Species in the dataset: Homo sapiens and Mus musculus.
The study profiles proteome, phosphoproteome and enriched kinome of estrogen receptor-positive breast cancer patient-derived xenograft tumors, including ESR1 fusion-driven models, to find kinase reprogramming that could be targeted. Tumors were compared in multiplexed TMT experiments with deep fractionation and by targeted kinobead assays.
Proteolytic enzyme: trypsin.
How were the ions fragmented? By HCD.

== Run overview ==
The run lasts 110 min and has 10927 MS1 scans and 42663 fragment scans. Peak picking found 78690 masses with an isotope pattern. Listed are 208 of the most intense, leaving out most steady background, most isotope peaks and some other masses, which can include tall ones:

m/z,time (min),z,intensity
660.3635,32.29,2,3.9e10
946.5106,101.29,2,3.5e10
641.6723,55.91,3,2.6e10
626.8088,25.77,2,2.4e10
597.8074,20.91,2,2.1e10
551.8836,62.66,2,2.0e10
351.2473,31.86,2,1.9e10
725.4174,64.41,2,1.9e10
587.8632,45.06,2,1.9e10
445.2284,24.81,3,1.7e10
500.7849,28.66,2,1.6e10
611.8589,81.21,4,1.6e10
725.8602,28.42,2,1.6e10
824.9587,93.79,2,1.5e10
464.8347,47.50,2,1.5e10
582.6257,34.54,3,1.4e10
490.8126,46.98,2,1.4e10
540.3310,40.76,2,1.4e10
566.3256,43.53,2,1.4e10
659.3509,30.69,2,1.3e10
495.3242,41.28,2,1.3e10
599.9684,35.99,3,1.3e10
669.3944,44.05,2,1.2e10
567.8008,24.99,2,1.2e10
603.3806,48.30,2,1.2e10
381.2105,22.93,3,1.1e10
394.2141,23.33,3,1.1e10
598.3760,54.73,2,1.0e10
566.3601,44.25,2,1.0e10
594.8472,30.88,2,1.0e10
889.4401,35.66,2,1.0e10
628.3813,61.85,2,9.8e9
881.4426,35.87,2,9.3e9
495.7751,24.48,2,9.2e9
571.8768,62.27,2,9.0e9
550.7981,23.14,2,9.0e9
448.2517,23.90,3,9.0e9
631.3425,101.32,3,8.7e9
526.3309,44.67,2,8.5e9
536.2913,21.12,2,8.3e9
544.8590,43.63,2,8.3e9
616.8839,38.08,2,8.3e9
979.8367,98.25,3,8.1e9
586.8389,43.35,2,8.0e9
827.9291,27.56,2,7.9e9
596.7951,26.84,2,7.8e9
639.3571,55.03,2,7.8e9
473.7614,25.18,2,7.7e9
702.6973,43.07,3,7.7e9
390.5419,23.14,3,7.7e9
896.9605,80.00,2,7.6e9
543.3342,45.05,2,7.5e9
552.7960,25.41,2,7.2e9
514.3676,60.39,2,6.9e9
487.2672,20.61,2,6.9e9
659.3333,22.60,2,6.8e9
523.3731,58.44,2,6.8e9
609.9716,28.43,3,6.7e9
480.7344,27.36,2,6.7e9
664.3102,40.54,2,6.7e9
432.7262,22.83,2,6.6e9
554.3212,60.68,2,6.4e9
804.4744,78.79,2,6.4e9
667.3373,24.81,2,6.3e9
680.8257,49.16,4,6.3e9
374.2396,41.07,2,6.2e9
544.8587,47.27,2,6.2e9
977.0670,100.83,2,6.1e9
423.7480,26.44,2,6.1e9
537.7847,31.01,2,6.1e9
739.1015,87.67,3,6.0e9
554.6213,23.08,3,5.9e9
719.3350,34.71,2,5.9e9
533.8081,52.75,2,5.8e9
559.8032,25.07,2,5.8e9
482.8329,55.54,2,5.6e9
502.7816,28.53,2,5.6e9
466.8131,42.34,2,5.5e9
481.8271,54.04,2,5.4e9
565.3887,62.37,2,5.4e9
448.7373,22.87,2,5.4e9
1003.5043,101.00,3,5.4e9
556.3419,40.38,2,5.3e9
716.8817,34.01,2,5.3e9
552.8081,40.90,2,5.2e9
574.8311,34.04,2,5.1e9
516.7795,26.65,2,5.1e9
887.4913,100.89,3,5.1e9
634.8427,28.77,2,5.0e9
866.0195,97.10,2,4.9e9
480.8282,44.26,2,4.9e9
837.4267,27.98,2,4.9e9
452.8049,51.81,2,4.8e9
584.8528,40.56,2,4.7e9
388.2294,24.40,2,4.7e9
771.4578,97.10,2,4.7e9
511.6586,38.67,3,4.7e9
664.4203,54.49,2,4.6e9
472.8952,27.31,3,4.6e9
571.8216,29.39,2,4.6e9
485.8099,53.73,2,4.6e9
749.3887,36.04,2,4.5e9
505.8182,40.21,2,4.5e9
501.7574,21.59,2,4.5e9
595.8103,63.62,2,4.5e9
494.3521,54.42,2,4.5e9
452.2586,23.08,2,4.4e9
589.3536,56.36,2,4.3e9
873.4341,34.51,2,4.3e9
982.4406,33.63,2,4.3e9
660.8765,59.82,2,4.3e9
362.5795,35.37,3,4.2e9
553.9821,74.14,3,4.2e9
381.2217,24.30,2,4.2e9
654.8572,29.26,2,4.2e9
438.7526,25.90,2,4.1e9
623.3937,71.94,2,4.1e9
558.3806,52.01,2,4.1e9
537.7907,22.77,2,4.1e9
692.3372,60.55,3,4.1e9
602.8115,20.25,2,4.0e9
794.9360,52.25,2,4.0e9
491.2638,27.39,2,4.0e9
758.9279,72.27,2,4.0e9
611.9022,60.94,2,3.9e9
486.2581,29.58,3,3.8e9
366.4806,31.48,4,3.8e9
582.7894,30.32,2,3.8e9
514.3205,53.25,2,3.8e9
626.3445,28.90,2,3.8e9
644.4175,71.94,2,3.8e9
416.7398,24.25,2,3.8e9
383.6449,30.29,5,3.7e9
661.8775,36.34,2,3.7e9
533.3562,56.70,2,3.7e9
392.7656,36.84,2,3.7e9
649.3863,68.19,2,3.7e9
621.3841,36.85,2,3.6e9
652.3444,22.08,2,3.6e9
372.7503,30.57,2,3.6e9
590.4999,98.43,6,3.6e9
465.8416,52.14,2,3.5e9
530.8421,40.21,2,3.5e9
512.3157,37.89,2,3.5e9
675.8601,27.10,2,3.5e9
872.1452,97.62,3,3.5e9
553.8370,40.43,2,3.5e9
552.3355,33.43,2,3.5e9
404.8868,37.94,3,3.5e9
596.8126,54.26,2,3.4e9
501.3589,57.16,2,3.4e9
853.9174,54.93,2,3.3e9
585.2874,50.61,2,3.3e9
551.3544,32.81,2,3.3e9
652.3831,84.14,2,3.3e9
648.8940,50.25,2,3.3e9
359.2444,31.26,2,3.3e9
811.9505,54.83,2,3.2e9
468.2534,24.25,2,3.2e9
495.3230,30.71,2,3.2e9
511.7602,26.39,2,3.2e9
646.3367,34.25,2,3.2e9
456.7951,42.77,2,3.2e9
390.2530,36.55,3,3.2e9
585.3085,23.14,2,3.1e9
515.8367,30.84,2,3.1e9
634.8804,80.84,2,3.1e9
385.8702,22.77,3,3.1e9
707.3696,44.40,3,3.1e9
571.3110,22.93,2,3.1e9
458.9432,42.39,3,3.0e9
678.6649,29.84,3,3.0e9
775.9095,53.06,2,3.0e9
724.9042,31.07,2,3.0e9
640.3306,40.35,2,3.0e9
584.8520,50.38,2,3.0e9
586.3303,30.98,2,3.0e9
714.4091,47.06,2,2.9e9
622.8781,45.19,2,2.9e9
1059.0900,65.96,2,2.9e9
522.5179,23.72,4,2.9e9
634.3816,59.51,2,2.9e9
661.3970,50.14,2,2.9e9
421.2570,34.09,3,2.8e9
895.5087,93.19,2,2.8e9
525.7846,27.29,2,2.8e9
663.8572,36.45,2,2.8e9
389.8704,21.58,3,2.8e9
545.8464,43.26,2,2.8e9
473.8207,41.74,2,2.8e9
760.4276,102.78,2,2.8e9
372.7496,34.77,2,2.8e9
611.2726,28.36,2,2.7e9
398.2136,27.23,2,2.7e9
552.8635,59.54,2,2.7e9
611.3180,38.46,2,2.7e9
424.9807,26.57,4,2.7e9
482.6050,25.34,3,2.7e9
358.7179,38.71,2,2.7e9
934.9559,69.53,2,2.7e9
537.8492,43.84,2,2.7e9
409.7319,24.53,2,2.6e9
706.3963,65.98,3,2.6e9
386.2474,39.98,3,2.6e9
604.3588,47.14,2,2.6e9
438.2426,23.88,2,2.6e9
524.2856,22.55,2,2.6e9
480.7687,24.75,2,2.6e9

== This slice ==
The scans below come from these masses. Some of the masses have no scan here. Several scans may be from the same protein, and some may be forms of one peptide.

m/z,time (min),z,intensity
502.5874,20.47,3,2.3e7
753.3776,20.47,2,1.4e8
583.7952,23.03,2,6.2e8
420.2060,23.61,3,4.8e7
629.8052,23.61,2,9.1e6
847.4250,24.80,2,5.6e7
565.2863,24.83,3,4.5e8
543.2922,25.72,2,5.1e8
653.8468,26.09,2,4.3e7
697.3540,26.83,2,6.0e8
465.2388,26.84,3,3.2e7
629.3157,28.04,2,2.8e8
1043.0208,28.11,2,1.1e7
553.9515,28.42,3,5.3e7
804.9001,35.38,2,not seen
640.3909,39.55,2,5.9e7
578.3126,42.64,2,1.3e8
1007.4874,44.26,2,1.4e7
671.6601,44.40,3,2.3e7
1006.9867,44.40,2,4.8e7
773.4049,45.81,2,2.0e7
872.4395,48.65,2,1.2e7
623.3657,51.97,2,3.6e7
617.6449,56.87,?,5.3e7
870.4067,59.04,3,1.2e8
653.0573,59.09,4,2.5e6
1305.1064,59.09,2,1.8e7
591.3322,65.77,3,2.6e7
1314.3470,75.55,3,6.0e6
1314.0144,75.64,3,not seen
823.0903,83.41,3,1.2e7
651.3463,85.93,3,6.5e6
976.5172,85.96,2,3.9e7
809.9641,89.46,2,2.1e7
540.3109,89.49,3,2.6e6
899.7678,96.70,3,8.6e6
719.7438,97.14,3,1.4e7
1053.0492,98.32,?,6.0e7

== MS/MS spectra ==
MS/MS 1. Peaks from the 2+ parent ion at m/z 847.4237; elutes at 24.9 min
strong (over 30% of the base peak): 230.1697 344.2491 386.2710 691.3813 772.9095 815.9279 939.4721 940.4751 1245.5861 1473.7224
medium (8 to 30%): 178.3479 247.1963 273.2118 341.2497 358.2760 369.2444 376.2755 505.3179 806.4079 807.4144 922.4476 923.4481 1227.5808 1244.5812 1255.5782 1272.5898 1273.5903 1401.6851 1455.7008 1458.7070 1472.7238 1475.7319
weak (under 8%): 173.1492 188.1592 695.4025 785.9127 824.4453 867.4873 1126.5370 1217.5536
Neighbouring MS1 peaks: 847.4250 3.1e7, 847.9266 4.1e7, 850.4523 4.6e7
Likeliest peptide: [+229.1629]-RPM[+15.9949]EEDGEEK[+229.1629] - confident
Source protein: Interleukin enhancer-binding factor 3 (ILF3, Q12906)
Annotated peaks: cleaved tag (230.1697), a1 (358.2760), y1 (376.2755), b1 (386.2710), y2 (505.3179), y4 (691.3813), b4-CH4SO (695.4025), y5 (806.4079), b5-CH4SO (824.4453), b6-CH4SO (939.4721), y9-CH4SO (1244.5812)

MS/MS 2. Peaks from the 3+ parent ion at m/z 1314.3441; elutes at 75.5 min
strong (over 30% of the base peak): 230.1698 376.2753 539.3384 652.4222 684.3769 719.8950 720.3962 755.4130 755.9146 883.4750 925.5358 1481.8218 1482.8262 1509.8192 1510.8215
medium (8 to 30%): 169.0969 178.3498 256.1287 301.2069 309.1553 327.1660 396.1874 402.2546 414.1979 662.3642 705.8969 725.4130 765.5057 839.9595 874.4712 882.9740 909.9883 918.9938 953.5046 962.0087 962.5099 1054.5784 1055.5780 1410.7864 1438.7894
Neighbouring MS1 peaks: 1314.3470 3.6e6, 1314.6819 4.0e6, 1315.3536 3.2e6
Likeliest peptide: [+229.1629]-ATPSRPGEAAVTAAPASASVSSASSSGSTLEC[+57.0215]ILYK[+229.1629] selected as M+1 - fairly confident
Source protein: Progesterone receptor (PGR, P06401)
Annotated peaks: internal AP (169.0969), cleaved tag (230.1698), internal PAS (256.1287), b1 (301.2069), internal APAS (327.1660), y1 (376.2753), b2 (402.2546), internal PASAS (414.1979), y2 (539.3384), y3 (652.4222), b12 2+ (684.3769), b13 2+ (719.8950), b13 2+ M+1 (720.3962), b5-NH3 (725.4130), b14 2+ (755.4130), b14 2+ M+1 (755.9146), y4 (765.5057), b17 2+ (882.9740), b17 2+ M+1 (883.4750), y5 (925.5358), b19 2+ (962.0087), b19 2+ M+1 (962.5099), y6 (1054.5784), y6 M+1 (1055.5780), a13 (1410.7864), b13 (1438.7894), a14 (1481.8218), a14 M+1 (1482.8262), b14 (1509.8192), b14 M+1 (1510.8215)

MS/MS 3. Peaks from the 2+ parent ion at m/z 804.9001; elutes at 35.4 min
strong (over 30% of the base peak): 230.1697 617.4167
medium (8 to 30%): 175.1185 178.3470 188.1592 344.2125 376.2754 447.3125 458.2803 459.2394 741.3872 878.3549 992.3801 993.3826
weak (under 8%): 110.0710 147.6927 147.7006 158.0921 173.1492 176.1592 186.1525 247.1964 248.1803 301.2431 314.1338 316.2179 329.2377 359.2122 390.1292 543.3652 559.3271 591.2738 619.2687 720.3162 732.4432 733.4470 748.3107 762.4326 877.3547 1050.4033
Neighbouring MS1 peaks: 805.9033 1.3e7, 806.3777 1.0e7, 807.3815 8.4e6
Likeliest peptide: [+229.1629]-NDC[+57.0215]EEN[+0.9840]GLAK[+229.1629] - confident
Source protein: 17S U2 SnRNP complex component HTATSF1 (HTATSF1, O43719)
Annotated peaks: cleaved tag (230.1697), a1 (316.2179), b1 (344.2125), y1 (376.2754), y2 (447.3125), b2 (459.2394), y3-NH3 (543.3652), a3 (591.2738), y4 (617.4167), b3 (619.2687), a4 (720.3162), y5 (732.4432), b4 (748.3107), b5 (877.3547), b6 (992.3801), b6 M+1 (993.3826)

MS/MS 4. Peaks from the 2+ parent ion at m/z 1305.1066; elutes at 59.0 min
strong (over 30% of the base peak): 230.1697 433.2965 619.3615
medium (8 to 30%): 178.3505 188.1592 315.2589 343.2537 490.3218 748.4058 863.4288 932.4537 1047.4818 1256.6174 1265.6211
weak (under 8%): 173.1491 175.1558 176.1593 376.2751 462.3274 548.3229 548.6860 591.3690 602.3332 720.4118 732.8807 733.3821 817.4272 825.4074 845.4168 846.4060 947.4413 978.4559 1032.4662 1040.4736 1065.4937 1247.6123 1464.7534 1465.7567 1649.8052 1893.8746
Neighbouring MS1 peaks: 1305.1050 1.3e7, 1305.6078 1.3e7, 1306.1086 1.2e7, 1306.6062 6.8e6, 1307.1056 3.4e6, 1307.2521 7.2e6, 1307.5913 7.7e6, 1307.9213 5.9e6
Likeliest peptide: [+229.1629]-LFEES[+79.9663]DDK[+229.1629]EDEDADGK[+229.1629] - confident
Source protein: 17S U2 SnRNP complex component HTATSF1 (HTATSF1, O43719)
Annotated peaks: cleaved tag (230.1697), a1 (315.2589), b1 (343.2537), y1 (376.2751), y2 (433.2965), a2 (462.3274), b2 (490.3218), y3 (548.3229), a3 (591.3690), y4-NH3 (602.3332), b3 (619.3615), a4 (720.4118), y9 2+ (732.8807), y9 2+ M+1 (733.3821), b4 (748.4058), b5-H3PO4 (817.4272), y6-H2O (845.4168), y6-NH3 (846.4060), y6 (863.4288), b6-H3PO4 (932.4537), y7 (978.4559), b7-H3PO4 (1047.4818), y9 (1464.7534), y9 M+1 (1465.7567)

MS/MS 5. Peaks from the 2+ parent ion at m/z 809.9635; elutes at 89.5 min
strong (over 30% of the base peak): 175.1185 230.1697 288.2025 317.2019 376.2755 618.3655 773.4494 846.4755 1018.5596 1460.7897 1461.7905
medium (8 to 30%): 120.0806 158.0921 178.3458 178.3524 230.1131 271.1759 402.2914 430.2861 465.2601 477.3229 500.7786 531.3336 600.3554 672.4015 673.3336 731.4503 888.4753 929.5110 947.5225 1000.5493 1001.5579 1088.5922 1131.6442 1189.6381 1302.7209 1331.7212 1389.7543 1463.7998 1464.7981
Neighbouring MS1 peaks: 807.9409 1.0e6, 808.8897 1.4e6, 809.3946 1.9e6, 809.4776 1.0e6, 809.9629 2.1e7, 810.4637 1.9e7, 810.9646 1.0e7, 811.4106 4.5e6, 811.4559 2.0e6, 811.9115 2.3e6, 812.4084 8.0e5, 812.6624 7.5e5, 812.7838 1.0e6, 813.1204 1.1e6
Likeliest peptide: [+229.1629]-SLTSLDTALAELR - confident
Source protein: SH3 domain-binding protein 1 (Sh3bp1, P55194, Mus musculus)
Annotated peaks: y1-NH3 (158.0921), y1 (175.1185), cleaved tag (230.1697), y2-NH3 (271.1759), y2 (288.2025), b1 (317.2019), a2 (402.2914), b2 (430.2861), b3 (531.3336), b4-H2O (600.3554), b4 (618.3655), y6 (672.4015), b5 (731.4503), y7 (773.4494), b6 (846.4755), y8 (888.4753), b7-H2O (929.5110), b7 (947.5225), b8-H2O (1000.5493), y9 (1001.5579), b8 (1018.5596), y10 (1088.5922), b9 (1131.6442), y11 (1189.6381), y12 (1302.7209), b11 (1331.7212)

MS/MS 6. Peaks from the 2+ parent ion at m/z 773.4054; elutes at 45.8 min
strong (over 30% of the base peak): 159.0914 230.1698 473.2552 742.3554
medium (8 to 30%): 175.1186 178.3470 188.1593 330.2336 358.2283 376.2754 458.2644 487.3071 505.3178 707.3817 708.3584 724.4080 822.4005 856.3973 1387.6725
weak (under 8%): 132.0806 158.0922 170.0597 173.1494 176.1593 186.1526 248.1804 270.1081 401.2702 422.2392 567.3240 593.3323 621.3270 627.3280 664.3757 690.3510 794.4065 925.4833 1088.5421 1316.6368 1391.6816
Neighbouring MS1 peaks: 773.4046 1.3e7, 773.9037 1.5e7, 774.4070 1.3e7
Likeliest peptide: [+229.1629]-PMYSNPPLNGAR - fairly confident
Source protein: Aspartate aminotransferase, mitochondrial (GOT2, P00505)
Annotated peaks: y1-NH3 (158.0922), y1 (175.1186), cleaved tag (230.1698), b2 (458.2644), a3 (593.3323), b3 (621.3270), b4-H2O (690.3510), y7-NH3 (707.3817), b4 (708.3584), y7 (724.4080), a5 (794.4065), b5 (822.4005), y9 (925.4833), y10 (1088.5421)

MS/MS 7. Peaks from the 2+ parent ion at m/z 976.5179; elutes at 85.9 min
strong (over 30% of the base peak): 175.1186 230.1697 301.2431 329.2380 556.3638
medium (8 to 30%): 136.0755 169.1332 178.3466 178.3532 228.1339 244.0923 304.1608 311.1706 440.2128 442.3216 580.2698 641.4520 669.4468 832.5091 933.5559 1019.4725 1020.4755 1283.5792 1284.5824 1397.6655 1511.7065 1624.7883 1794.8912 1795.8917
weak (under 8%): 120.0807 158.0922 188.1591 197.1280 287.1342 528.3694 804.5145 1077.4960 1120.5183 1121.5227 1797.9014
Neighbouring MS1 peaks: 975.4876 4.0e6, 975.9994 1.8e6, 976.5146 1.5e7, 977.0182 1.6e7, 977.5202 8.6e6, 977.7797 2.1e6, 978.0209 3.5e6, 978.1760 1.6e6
Likeliest peptide: [+229.1629]-VLNLYTPVNEFEER - confident
Source protein: Unconventional myosin-Va (MYO5A, Q9Y4I1)
Annotated peaks: F immonium (120.0807), Y immonium (136.0755), y1-NH3 (158.0922), internal PV-CO (169.1332), y1 (175.1186), internal PV (197.1280), internal LN (228.1339), cleaved tag (230.1697), internal NE (244.0923), y2-NH3 (287.1342), a1 (301.2431), y2 (304.1608), internal PVN (311.1706), b1 (329.2380), internal PVNE (440.2128), b2 (442.3216), a3 (528.3694), b3 (556.3638), y4 (580.2698), a4 (641.4520), b4 (669.4468), a5 (804.5145), b5 (832.5091), b6 (933.5559), y8 (1019.4725), y8 M+1 (1020.4755), y9 (1120.5183), y9 M+1 (1121.5227), y10 (1283.5792)

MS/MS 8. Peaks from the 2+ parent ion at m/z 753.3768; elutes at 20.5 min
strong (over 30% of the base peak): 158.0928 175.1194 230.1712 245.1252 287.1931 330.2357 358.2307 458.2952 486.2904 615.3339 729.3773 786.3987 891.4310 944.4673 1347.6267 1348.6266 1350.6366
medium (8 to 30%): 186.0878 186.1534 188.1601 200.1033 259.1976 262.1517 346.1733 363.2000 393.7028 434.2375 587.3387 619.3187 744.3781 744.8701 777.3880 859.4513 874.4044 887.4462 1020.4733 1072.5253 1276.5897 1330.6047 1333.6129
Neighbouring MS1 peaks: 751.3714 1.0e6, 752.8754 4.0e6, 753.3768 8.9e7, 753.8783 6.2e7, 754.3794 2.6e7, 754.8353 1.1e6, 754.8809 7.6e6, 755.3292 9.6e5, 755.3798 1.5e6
Likeliest peptide: [+229.1629]-GAQENGTGQATSR - confident
Source protein: Hematopoietic progenitor cell antigen CD34 (Cd34, Q64314, Mus musculus)
Annotated peaks: y1-NH3 (158.0928), y1 (175.1194), internal GQ (186.0878), internal AQ (200.1033), cleaved tag (230.1712), y2-NH3 (245.1252), a1 (259.1976), y2 (262.1517), b1 (287.1931), a2 (330.2357), y3-NH3 (346.1733), b2 (358.2307), y3 (363.2000), y4 (434.2375), a3 (458.2952), b3 (486.2904), a4 (587.3387), b4 (615.3339), y6 (619.3187), b5 (729.3773), precursor-H2O 2+ (744.3781), precursor-NH3 2+ (744.8701), y8 (777.3880), b6 (786.3987), a7 (859.4513), y9-NH3 (874.4044), b7 (887.4462), y9 (891.4310), b8 (944.4673), y10 (1020.4733), b9 (1072.5253)

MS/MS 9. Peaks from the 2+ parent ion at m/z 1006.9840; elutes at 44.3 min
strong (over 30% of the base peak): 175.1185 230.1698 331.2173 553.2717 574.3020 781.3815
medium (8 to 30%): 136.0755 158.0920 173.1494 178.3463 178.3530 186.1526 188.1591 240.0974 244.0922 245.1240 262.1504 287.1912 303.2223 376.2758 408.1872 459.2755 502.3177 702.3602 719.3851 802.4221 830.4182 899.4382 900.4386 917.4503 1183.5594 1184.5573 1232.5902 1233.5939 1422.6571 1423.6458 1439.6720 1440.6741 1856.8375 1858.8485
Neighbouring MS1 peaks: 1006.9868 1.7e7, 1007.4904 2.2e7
Likeliest peptide: [+229.1629]-TQDQQSLSDVEGAYSR - confident
Source protein: Progesterone receptor (PGR, P06401)
Annotated peaks: Y immonium (136.0755), y1-NH3 (158.0920), y1 (175.1185), cleaved tag (230.1698), internal QD (244.0922), y2-NH3 (245.1240), y2 (262.1504), a1 (303.2223), b1 (331.2173), y3-NH3 (408.1872), b2 (459.2755), y5 (553.2717), b3 (574.3020), b4 (702.3602), y7 (781.3815), a5 (802.4221), b5 (830.4182), b6-H2O (899.4382), b6-H2O M+1 (900.4386), b6 (917.4503), y11 (1183.5594), y11 M+1 (1184.5573), b9 (1232.5902), b9 M+1 (1233.5939), y13-NH3 (1422.6571), y13 (1439.6720)

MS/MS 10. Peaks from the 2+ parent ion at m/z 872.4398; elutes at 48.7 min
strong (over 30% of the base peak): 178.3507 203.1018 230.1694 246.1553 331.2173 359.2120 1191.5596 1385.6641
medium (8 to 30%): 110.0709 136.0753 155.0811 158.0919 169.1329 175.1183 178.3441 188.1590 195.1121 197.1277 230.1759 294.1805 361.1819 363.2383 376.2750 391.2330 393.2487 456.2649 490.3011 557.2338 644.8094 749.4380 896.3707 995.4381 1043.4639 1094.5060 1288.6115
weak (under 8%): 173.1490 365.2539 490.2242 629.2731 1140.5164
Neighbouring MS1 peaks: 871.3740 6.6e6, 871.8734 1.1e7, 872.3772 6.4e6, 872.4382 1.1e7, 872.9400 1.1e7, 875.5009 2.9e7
Likeliest peptide: [+229.1629]-EPPPVVNYEEDAR - confident
Source protein: Tyrosine-protein kinase Fer (FER, P16591)
Annotated peaks: Y immonium (136.0753), y1-NH3 (158.0919), internal PV-CO (169.1329), y1 (175.1183), internal PP (195.1121), internal PV (197.1277), cleaved tag (230.1694), y2 (246.1553), internal PPV (294.1805), a1 (331.2173), b1 (359.2120), y3 (361.1819), internal PPPV (391.2330), internal PPVV (393.2487), b2 (456.2649), y4 (490.2242), internal PPPVV (490.3011), y11 2+ (644.8094), b5 (749.4380), y7 (896.3707), y8 (995.4381), y9 (1094.5060), y10 (1191.5596), y11 (1288.6115), y12 (1385.6641)

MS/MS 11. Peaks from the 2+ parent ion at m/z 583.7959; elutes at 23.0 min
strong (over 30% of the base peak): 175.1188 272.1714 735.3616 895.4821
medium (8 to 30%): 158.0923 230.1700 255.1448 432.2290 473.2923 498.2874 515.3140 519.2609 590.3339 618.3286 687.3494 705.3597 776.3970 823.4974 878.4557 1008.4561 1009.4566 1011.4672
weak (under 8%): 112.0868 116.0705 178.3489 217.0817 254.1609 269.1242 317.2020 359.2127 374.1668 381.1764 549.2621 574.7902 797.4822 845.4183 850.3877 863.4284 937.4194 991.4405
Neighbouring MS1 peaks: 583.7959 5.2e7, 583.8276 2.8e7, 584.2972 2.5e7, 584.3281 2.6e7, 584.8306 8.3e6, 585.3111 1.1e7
Likeliest peptide: [+229.1629]-SDSVSASER - confident
Source protein: 17S U2 SnRNP complex component HTATSF1 (HTATSF1, O43719)
Annotated peaks: R-NH3 immonium (112.0868), y1-NH3 (158.0923), y1 (175.1188), internal SE (217.0817), cleaved tag (230.1700), b1 (317.2020), y3-NH3 (374.1668), b2 (432.2290), b3 (519.2609), y5 (549.2621), precursor-H2O 2+ (574.7902), a4 (590.3339), b4 (618.3286), b5-H2O (687.3494), b5 (705.3597), y7 (735.3616), b6 (776.3970), b7-H2O (845.4183), y8 (850.3877), b7 (863.4284)

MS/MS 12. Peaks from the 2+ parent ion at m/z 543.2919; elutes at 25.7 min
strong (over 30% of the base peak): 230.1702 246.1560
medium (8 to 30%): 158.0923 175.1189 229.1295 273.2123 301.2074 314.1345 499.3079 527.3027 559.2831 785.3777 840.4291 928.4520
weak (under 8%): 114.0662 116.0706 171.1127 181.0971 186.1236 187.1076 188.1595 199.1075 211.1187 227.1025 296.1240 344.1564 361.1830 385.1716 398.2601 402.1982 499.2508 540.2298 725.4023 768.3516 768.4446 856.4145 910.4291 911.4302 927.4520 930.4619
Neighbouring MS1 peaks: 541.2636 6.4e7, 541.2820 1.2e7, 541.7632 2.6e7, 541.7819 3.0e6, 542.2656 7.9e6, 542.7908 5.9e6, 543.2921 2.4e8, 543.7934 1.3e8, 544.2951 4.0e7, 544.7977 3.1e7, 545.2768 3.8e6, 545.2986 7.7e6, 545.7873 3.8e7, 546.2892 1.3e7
Likeliest peptide: [+229.1629]-APEPTDAR - confident
Source protein: 17S U2 SnRNP complex component HTATSF1 (HTATSF1, O43719)
Annotated peaks: y1-NH3 (158.0923), internal PT-CO (171.1127), y1 (175.1189), internal PT-H2O (181.0971), internal PT (199.1075), internal PE (227.1025), y2-NH3 (229.1295), cleaved tag (230.1702), y2 (246.1560), a1 (273.2123), internal PTD-H2O (296.1240), b1 (301.2074), internal PTD (314.1345), y3-NH3 (344.1564), y3 (361.1830), internal PTDA (385.1716), b2 (398.2601), a3 (499.3079), b3 (527.3027), internal PEPTD (540.2298), y5 (559.2831), b5 (725.4023), y7-NH3 (768.3516), y7 (785.3777), b6 (840.4291)

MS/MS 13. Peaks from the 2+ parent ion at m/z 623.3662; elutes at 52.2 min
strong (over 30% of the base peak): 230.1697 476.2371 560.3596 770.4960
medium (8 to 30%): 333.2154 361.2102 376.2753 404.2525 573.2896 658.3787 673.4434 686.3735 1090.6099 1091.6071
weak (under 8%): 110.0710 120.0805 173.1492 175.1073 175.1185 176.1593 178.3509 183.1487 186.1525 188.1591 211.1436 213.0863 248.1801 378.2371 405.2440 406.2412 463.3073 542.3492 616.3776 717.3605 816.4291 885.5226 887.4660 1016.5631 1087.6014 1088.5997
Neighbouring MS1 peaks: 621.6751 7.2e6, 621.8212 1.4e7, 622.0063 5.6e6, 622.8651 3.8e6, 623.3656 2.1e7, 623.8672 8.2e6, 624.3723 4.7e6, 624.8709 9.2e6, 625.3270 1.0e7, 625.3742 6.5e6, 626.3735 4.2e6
Likeliest peptide: [+229.1629]-MDPLPSK[+229.1629] - confident
Source protein: Interleukin enhancer-binding factor 3 (ILF3, Q12906)
Annotated peaks: internal PL-CO (183.1487), internal PL (211.1436), internal DP (213.0863), cleaved tag (230.1697), a1 (333.2154), b1 (361.2102), y1 (376.2753), y2 (463.3073), b2 (476.2371), y3-H2O (542.3492), y3 (560.3596), b3 (573.2896), a4 (658.3787), y4 (673.4434), b4 (686.3735), y5 (770.4960), y6 (885.5226)

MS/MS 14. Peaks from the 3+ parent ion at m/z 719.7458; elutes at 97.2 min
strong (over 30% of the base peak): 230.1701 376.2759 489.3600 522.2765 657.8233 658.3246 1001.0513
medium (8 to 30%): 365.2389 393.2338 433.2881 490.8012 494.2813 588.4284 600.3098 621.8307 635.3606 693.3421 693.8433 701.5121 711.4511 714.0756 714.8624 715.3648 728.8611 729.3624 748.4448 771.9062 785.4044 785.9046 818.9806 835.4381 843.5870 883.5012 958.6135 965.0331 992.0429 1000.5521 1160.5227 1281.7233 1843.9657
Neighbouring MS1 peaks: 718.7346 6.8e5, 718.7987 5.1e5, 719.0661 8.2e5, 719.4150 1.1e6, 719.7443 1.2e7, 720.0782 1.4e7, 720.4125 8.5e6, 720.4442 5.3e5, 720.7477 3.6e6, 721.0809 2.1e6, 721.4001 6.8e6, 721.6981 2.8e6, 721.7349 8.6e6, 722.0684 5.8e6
Likeliest peptide: [+229.1629]-YEILQSVDDAAIVIK[+229.1629] plus a sodium ion in place of a proton (+21.982 Da), site not determined - fairly confident
Source protein: Interleukin enhancer-binding factor 3 (ILF3, Q12906)
Annotated peaks: cleaved tag (230.1701), a1 (365.2389), y1 (376.2759), b1 (393.2338), y2 (489.3600), y7 2+ (490.8012), a2 (494.2813), b2 (522.2765), y3 (588.4284), b3 (635.3606), y4 (701.5121), precursor-NH3 3+ (714.0756), b4 (748.4448), y6 (843.5870), y10 (1281.7233)

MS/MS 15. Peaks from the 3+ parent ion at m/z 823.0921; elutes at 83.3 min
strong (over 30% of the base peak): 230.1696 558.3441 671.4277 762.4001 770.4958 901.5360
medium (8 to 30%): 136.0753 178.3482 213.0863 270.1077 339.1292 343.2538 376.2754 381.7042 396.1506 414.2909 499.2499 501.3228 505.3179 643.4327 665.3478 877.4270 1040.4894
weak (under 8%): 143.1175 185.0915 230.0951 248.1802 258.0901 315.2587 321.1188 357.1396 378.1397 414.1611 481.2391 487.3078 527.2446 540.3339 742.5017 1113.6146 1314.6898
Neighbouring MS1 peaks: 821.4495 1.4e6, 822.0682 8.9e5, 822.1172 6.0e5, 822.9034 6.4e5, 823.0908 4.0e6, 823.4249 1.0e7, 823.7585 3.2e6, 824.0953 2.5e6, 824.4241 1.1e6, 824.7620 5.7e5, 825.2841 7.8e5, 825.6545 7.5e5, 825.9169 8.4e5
Likeliest peptide: [+229.1629]-LASGIVMPDGSGIYDPC[+57.0215]EK[+229.1629] - confident
Source protein: Interleukin enhancer-binding factor 3 (ILF3, Q12906)
Annotated peaks: Y immonium (136.0753), internal PD-CO (185.0915), internal PD (213.0863), internal PC[+57.0215]-CO (230.0951), cleaved tag (230.1696), internal PC[+57.0215] (258.0901), internal PDG (270.1077), a1 (315.2587), b1 (343.2538), internal PDGS (357.1396), y1 (376.2754), y4 2+ (381.7042), internal PDGSG (414.1611), b2 (414.2909), y2-H2O (487.3078), b3 (501.3228), y2 (505.3179), internal PDGSGI (527.2446), b4-H2O (540.3339), b4 (558.3441), a5 (643.4327), y3 (665.3478), b5 (671.4277), a6 (742.5017), y4 (762.4001), b6 (770.4958), y5 (877.4270), b7 (901.5360), y6 (1040.4894), b9 (1113.6146), b12 (1314.6898)

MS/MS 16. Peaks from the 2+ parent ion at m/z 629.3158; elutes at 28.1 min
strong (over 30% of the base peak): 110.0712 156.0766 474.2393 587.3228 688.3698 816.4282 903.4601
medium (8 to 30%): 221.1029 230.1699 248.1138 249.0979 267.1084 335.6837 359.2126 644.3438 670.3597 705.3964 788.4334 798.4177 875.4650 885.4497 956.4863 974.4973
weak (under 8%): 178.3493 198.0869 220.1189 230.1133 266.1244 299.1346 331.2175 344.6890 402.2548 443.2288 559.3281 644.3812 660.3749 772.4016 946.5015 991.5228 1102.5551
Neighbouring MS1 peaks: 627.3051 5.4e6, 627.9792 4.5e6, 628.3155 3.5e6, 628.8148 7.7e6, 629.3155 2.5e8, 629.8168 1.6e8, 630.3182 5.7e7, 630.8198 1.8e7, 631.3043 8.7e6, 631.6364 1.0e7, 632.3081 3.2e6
Likeliest peptide: [+229.1629]-EDITQSAQH - confident
Source protein: Interleukin enhancer-binding factor 3 (ILF3, Q12906)
Annotated peaks: H immonium (110.0712), y1 (156.0766), internal TQ (230.1133), cleaved tag (230.1699), y2-H2O (266.1244), y2-NH3 (267.1084), a1 (331.2175), b1 (359.2126), b2 (474.2393), a3 (559.3281), b3 (587.3228), a4 (660.3749), b4-H2O (670.3597), b4 (688.3698), a5 (788.4334), b5-H2O (798.4177), b5 (816.4282), a6 (875.4650), b6-H2O (885.4497), b6 (903.4601), a7 (946.5015), b7-H2O (956.4863), b7 (974.4973), b8 (1102.5551)

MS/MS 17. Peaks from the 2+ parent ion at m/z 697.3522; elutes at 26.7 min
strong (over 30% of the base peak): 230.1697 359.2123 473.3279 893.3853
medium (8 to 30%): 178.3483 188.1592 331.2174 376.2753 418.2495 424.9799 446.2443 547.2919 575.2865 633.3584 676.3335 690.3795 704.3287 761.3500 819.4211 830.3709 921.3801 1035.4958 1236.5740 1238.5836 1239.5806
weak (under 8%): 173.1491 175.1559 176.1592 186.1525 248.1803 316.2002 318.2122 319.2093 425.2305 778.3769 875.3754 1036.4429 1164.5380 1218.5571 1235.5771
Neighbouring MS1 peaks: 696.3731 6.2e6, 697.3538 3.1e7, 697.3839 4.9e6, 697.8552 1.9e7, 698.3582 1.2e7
Likeliest peptide: [+229.1629]-ESEEGC[+57.0215]PK[+229.1629] - confident
Source protein: 17S U2 SnRNP complex component HTATSF1 (HTATSF1, O43719)
Annotated peaks: cleaved tag (230.1697), a1 (331.2174), b1 (359.2123), y1 (376.2753), a2 (418.2495), b2 (446.2443), y2 (473.3279), a3 (547.2919), b3 (575.2865), y3 (633.3584), a4 (676.3335), y4 (690.3795), b4 (704.3287), b5 (761.3500), y5 (819.4211), a6 (893.3853), b6 (921.3801), y7 (1035.4958)

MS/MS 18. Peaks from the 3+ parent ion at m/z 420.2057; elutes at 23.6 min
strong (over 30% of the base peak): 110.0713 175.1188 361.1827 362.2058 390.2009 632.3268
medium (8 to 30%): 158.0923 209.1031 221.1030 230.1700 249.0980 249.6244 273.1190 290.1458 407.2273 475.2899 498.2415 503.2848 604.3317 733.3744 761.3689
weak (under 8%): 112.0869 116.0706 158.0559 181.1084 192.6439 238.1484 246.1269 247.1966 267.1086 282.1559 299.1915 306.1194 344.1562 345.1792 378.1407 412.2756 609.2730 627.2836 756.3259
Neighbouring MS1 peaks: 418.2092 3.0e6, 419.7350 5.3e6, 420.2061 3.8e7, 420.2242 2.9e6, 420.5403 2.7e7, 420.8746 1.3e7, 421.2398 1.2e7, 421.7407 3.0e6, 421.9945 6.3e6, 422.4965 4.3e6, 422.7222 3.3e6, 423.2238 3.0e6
Likeliest peptide: [+229.1629]-C[+57.0215]IEEHADR - confident
Source protein: Unconventional myosin-Va (MYO5A, Q9Y4I1)
Annotated peaks: H immonium (110.0713), R-NH3 immonium (112.0869), y1-NH3 (158.0923), y1 (175.1188), internal HA-CO (181.1084), internal HA (209.1031), cleaved tag (230.1700), internal EH-H2O (249.0980), y4 2+ (249.6244), internal EH (267.1086), y2-NH3 (273.1190), y2 (290.1458), y3-NH3 (344.1562), y3 (361.1827), a1 (362.2058), b1 (390.2009), a2 (475.2899), y4 (498.2415), b2 (503.2848), a3 (604.3317), y5-H2O (609.2730), y5 (627.2836), b3 (632.3268), a4 (733.3744), y6 (756.3259), b4 (761.3689)

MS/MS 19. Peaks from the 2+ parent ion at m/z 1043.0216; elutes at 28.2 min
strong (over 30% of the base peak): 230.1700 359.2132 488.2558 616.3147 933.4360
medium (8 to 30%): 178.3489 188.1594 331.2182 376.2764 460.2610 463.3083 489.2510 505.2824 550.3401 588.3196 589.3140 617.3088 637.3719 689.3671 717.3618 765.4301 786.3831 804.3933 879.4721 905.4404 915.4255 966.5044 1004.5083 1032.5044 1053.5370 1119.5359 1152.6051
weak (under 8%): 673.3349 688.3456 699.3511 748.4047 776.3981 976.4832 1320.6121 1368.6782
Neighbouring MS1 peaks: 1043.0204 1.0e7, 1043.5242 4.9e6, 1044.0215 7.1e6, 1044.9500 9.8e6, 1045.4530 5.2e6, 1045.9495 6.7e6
Likeliest peptide: [+229.1629]-EEQTSEVSSNQSSSK[+229.1629] - confident
Source protein: Trafficking protein particle complex subunit 12 (Trappc12, Q8K2L8, Mus musculus)
Annotated peaks: cleaved tag (230.1700), a1 (331.2182), b1 (359.2132), y1 (376.2764), a2 (460.2610), y2 (463.3083), b2 (488.2558), y3 (550.3401), a3 (588.3196), b3 (616.3147), y4 (637.3719), a4 (689.3671), b4-H2O (699.3511), b4 (717.3618), y5-NH3 (748.4047), y5 (765.4301), a5 (776.3981), b5-H2O (786.3831), b5 (804.3933), y6 (879.4721), a6 (905.4404), b6-H2O (915.4255), b6 (933.4360), y7 (966.5044), a7 (1004.5083), b7 (1032.5044), y8 (1053.5370), b8 (1119.5359), y9 (1152.6051), b10 (1320.6121), y11 (1368.6782)

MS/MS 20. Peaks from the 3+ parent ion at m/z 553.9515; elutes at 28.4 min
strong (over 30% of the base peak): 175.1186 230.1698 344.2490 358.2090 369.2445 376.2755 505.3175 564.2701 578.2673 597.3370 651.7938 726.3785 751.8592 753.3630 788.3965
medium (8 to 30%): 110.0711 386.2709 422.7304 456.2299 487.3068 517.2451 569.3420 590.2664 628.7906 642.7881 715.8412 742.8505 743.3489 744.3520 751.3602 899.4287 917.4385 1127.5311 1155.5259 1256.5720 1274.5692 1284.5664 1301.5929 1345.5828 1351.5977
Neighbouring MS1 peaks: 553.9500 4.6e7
Compared with scan 1, this peptide measures about 34.00 Da lighter. The peaks in common include that scan's b1, y1 and y2.
Likeliest peptide: [+229.1629]-RPMEED[-18.0106]GEEK[+229.1629] - fairly confident; alternatively [+229.1629]-RPMEEDGE[-18.0106]EK[+229.1629] - doubtful
The peaks do not settle the modification site.
Source protein: Interleukin enhancer-binding factor 3 (ILF3, Q12906)
Annotated peaks, assuming the first: cleaved tag (230.1698), y1 (376.2755), b1 (386.2709), y2-H2O (487.3068), y2 (505.3175), b8 2+ (578.2673), b3-NH3 (597.3370), y9-H2O 2+ (628.7906), b9 2+ (642.7881), b4-NH3 (726.3785), y5 (788.3965), y6-H2O (899.4287), y6 (917.4385), a8 (1127.5311), b8 (1155.5259), y9-H2O (1256.5720), y9 (1274.5692), b9 (1284.5664)

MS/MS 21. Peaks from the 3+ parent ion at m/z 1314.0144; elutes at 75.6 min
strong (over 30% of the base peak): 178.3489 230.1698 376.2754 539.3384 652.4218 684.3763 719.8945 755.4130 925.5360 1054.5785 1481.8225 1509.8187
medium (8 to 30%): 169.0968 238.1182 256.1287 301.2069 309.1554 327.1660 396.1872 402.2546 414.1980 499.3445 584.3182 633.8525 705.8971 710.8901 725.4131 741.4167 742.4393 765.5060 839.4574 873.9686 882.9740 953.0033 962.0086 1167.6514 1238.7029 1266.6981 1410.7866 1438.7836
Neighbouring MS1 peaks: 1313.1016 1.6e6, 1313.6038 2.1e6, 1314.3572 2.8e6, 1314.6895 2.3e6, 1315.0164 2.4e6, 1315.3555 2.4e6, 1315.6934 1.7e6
Likeliest peptide: [+229.1629]-ATPSRPGEAAVTAAPASASVSSASSSGSTLEC[+57.0215]ILYK[+229.1629] - fairly confident
Source protein: Progesterone receptor (PGR, P06401)
Annotated peaks: internal AP (169.0968), cleaved tag (230.1698), internal PAS-H2O (238.1182), internal PAS (256.1287), b1 (301.2069), internal APAS (327.1660), y1 (376.2754), b2 (402.2546), internal PASAS (414.1980), y2 (539.3384), b10 2+ (584.3182), b11 2+ (633.8525), y3 (652.4218), b12 2+ (684.3763), b13-H2O 2+ (710.8901), b13 2+ (719.8945), b5-NH3 (725.4131), b5 (742.4393), b14 2+ (755.4130), y4 (765.5060), b16 2+ (839.4574), b17-H2O 2+ (873.9686), b17 2+ (882.9740), y5 (925.5360), b19-H2O 2+ (953.0033), b19 2+ (962.0086), y6 (1054.5785), a11 (1238.7029), b11 (1266.6981), a13 (1410.7866), b13 (1438.7836), a14 (1481.8225), b14 (1509.8187)

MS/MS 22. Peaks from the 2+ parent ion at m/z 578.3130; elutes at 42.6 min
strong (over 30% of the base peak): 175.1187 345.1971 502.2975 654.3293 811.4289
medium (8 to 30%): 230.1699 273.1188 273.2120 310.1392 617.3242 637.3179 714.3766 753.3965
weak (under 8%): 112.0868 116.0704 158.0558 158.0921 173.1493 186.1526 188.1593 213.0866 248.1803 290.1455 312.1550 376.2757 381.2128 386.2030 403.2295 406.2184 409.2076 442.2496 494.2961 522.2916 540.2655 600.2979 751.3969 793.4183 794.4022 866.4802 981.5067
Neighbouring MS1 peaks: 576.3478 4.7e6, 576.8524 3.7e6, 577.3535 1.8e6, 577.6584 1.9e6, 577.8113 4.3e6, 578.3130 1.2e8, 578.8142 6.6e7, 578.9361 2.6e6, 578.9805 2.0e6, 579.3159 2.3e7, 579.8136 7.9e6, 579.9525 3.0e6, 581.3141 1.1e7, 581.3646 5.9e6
Likeliest peptide: [+229.1629]-DPPDVLDR - confident
Source protein: Interleukin enhancer-binding factor 3 (ILF3, Q12906) (or a close relative)
Annotated peaks: R-NH3 immonium (112.0868), y1-NH3 (158.0921), y1 (175.1187), internal PD (213.0866), cleaved tag (230.1699), y2-NH3 (273.1188), y2 (290.1455), internal PPD (310.1392), internal PDV (312.1550), b1 (345.1971), y3-NH3 (386.2030), y3 (403.2295), y7 2+ (406.2184), internal PPDV (409.2076), b2 (442.2496), y4 (502.2975), internal PPDVL (522.2916), internal PDVLD (540.2655), y5-NH3 (600.2979), y5 (617.3242), internal PPDVLD (637.3179), b4 (654.3293), y6 (714.3766), b5 (753.3965), y7-H2O (793.4183), y7-NH3 (794.4022), y7 (811.4289), b6 (866.4802), b7 (981.5067)

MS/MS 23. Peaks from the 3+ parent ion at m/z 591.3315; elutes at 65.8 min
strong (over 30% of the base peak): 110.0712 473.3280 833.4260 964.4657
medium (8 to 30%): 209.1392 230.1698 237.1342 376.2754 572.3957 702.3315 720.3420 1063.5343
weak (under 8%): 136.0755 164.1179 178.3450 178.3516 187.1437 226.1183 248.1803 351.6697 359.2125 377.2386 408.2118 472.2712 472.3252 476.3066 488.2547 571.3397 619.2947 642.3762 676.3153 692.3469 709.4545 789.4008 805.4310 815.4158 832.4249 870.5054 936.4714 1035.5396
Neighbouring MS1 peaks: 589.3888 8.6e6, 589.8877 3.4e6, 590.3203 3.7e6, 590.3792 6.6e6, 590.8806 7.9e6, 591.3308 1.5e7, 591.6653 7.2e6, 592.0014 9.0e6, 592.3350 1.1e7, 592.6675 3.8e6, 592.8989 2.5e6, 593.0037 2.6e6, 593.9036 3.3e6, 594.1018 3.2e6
Likeliest peptide: [+229.1629]-EEMTLMVHVPK[+229.1629] - confident
Source protein: Unconventional myosin-Va (MYO5A, Q9Y4I1)
Annotated peaks: H immonium (110.0712), internal VH-CO (209.1392), cleaved tag (230.1698), internal VH (237.1342), b1 (359.2125), y1 (376.2754), y2 (473.3280), b2 (488.2547), y3 (572.3957), b3 (619.2947), a4 (692.3469), b4-H2O (702.3315), y4 (709.4545), b4 (720.3420), a5 (805.4310), b5-H2O (815.4158), b5 (833.4260), a6 (936.4714), b6 (964.4657), a7 (1035.5396), b7 (1063.5343)

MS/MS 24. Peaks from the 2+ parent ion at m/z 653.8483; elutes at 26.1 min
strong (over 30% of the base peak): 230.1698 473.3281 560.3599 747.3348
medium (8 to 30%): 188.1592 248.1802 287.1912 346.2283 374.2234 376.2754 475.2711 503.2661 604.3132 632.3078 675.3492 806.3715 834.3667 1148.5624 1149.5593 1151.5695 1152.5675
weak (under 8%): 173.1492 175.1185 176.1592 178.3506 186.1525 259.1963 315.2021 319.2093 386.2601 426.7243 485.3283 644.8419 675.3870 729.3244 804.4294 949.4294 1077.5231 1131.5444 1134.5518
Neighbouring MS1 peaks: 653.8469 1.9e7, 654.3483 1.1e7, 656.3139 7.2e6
Likeliest peptide: [+229.1629]-GSEEDSPK[+229.1629] - confident
Source protein: 17S U2 SnRNP complex component HTATSF1 (HTATSF1, O43719)
Annotated peaks: cleaved tag (230.1698), a1 (259.1963), b1 (287.1912), a2 (346.2283), b2 (374.2234), y1 (376.2754), y2 (473.3281), a3 (475.2711), b3 (503.2661), y3 (560.3599), a4 (604.3132), b4 (632.3078), precursor-H2O 2+ (644.8419), y4 (675.3870), b5-H2O (729.3244), b5 (747.3348), y5 (804.4294), a6 (806.3715), b6 (834.3667)

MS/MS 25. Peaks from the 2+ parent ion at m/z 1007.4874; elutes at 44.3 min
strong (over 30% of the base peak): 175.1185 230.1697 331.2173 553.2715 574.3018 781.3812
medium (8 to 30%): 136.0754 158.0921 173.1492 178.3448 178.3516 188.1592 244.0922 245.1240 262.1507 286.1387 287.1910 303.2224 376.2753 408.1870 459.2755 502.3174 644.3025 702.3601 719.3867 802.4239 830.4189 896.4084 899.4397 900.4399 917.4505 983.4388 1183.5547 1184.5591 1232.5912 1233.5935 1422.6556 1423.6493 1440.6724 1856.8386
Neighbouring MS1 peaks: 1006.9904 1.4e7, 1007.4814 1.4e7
Likeliest peptide: [+229.1629]-TQDQQSLSDVEGAYSR selected as M+1 - confident
Source protein: Progesterone receptor (PGR, P06401)
Annotated peaks: Y immonium (136.0754), y1-NH3 (158.0921), y1 (175.1185), cleaved tag (230.1697), internal QD (244.0922), y2-NH3 (245.1240), y2 (262.1507), internal VEG (286.1387), a1 (303.2224), b1 (331.2173), y3-NH3 (408.1870), b2 (459.2755), y5 (553.2715), b3 (574.3018), b4 (702.3601), y7 (781.3812), a5 (802.4239), b5 (830.4189), y8 (896.4084), b6-H2O (899.4397), b6-H2O M+1 (900.4399), b6 (917.4505), y9 (983.4388), y11 (1183.5547), y11 M+1 (1184.5591), b9 (1232.5912), b9 M+1 (1233.5935), y13-NH3 (1422.6556), y13-NH3 M+1 (1423.6493)

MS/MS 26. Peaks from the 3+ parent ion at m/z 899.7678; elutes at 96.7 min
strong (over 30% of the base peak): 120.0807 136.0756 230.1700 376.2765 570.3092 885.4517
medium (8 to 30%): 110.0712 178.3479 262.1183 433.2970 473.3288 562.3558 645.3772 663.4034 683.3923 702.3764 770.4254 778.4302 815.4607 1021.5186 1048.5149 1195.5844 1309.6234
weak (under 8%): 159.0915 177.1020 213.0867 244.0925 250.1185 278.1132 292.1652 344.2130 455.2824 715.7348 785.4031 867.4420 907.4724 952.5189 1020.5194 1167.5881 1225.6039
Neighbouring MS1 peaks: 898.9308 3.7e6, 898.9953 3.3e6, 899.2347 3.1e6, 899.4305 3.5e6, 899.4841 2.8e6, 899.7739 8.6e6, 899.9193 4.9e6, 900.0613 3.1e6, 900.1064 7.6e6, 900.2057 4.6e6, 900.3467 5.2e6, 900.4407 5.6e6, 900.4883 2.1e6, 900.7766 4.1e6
Likeliest peptide: [+229.1629]-PGADLSDYFNYGFNEDTWK[+229.1629] - confident
Source protein: Pre-mRNA 3'-end-processing factor FIP1 (FIP1L1, Q6UN15)
Annotated peaks: F immonium (120.0807), Y immonium (136.0756), W immonium (159.0915), cleaved tag (230.1700), internal NE (244.0925), internal NY-CO (250.1185), internal FN (262.1183), internal NY (278.1132), y1 (376.2765), b3 (455.2824), y2 (562.3558), b4 (570.3092), y3 (663.4034), b5 (683.3923), b6 (770.4254), y4 (778.4302), b7-H2O (867.4420), b7 (885.4517), y5 (907.4724), a8 (1020.5194), y6 (1021.5186), b8 (1048.5149), a9 (1167.5881), b9 (1195.5844), y8 (1225.6039), b10 (1309.6234)

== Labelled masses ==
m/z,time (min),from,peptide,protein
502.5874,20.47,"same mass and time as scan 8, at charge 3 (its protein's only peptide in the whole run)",[+229.1629]-GAQENGTGQATSR,Cd34 (rests on one peptide)
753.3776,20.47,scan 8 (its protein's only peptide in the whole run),[+229.1629]-GAQENGTGQATSR,Cd34 (rests on one peptide)
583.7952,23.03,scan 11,[+229.1629]-SDSVSASER,HTATSF1
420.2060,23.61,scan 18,[+229.1629]-C[+57.0215]IEEHADR,MYO5A
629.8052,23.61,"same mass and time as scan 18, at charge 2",[+229.1629]-C[+57.0215]IEEHADR,MYO5A
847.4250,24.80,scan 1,[+229.1629]-RPM[+15.9949]EEDGEEK[+229.1629],ILF3
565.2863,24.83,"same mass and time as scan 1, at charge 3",[+229.1629]-RPM[+15.9949]EEDGEEK[+229.1629],ILF3
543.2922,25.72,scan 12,[+229.1629]-APEPTDAR,HTATSF1
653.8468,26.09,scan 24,[+229.1629]-GSEEDSPK[+229.1629],HTATSF1
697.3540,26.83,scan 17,[+229.1629]-ESEEGC[+57.0215]PK[+229.1629],HTATSF1
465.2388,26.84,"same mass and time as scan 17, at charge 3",[+229.1629]-ESEEGC[+57.0215]PK[+229.1629],HTATSF1
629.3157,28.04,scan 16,[+229.1629]-EDITQSAQH,ILF3
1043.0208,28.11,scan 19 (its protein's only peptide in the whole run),[+229.1629]-EEQTSEVSSNQSSSK[+229.1629],Trappc12 (rests on one peptide)
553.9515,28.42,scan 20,[+229.1629]-RPMEED[-18.0106]GEEK[+229.1629] (site uncertain),ILF3
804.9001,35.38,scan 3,[+229.1629]-NDC[+57.0215]EEN[+0.9840]GLAK[+229.1629],HTATSF1
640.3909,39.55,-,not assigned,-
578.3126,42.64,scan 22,[+229.1629]-DPPDVLDR,ILF3 (or a close relative)
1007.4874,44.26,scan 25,[+229.1629]-TQDQQSLSDVEGAYSR selected as M+1,PGR
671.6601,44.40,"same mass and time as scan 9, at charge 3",[+229.1629]-TQDQQSLSDVEGAYSR,PGR
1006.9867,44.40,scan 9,[+229.1629]-TQDQQSLSDVEGAYSR,PGR
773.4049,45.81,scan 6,[+229.1629]-PMYSNPPLNGAR,GOT2
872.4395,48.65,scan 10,[+229.1629]-EPPPVVNYEEDAR,FER
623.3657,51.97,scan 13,[+229.1629]-MDPLPSK[+229.1629],ILF3
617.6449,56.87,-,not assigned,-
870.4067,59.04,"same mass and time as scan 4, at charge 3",[+229.1629]-LFEES[+79.9663]DDK[+229.1629]EDEDADGK[+229.1629],HTATSF1
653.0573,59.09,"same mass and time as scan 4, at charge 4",[+229.1629]-LFEES[+79.9663]DDK[+229.1629]EDEDADGK[+229.1629],HTATSF1
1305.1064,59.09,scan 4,[+229.1629]-LFEES[+79.9663]DDK[+229.1629]EDEDADGK[+229.1629],HTATSF1
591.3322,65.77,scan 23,[+229.1629]-EEMTLMVHVPK[+229.1629],MYO5A
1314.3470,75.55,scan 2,[+229.1629]-ATPSRPGEAAVTAAPASASVSSASSSGSTLEC[+57.0215]ILYK[+229.1629] selected as M+1,PGR
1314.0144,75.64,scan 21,[+229.1629]-ATPSRPGEAAVTAAPASASVSSASSSGSTLEC[+57.0215]ILYK[+229.1629],PGR
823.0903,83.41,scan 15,[+229.1629]-LASGIVMPDGSGIYDPC[+57.0215]EK[+229.1629],ILF3
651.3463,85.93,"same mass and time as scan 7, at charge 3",[+229.1629]-VLNLYTPVNEFEER,MYO5A
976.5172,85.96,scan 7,[+229.1629]-VLNLYTPVNEFEER,MYO5A
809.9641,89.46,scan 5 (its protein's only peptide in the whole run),[+229.1629]-SLTSLDTALAELR,Sh3bp1 (rests on one peptide)
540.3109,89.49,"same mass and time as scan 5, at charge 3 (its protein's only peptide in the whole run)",[+229.1629]-SLTSLDTALAELR,Sh3bp1 (rests on one peptide)
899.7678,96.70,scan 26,[+229.1629]-PGADLSDYFNYGFNEDTWK[+229.1629],FIP1L1
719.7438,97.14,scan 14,"[+229.1629]-YEILQSVDDAAIVIK[+229.1629], carrying a sodium ion in place of a proton (+21.982 Da) at an undetermined site",ILF3
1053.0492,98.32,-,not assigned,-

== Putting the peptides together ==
- Scans 1, 13, 14, 15, 16, 20 and 22: 6 peptides of Interleukin enhancer-binding factor 3 (ILF3, Q12906). These scans cover residues 144-158, 193-200, 279-297, 312-320, 336-342 and 372-381 of its 894 residues. 1 of the peptides could also come from a close relative.
- Scans 2, 9, 21 and 25: 2 peptides of Progesterone receptor (PGR, P06401). These scans cover residues 74-89 and 429-464 of its 933 residues.
- Scans 3, 4, 11, 12, 17 and 24: 6 peptides of 17S U2 SnRNP complex component HTATSF1 (HTATSF1, O43719). These scans cover residues 105-112, 385-393, 466-473, 493-500, 510-519 and 672-687 of its 755 residues.
- Scans 7, 18 and 23: 3 peptides of Unconventional myosin-Va (MYO5A, Q9Y4I1). These scans cover residues 1008-1015, 1097-1107 and 1782-1795 of its 1855 residues.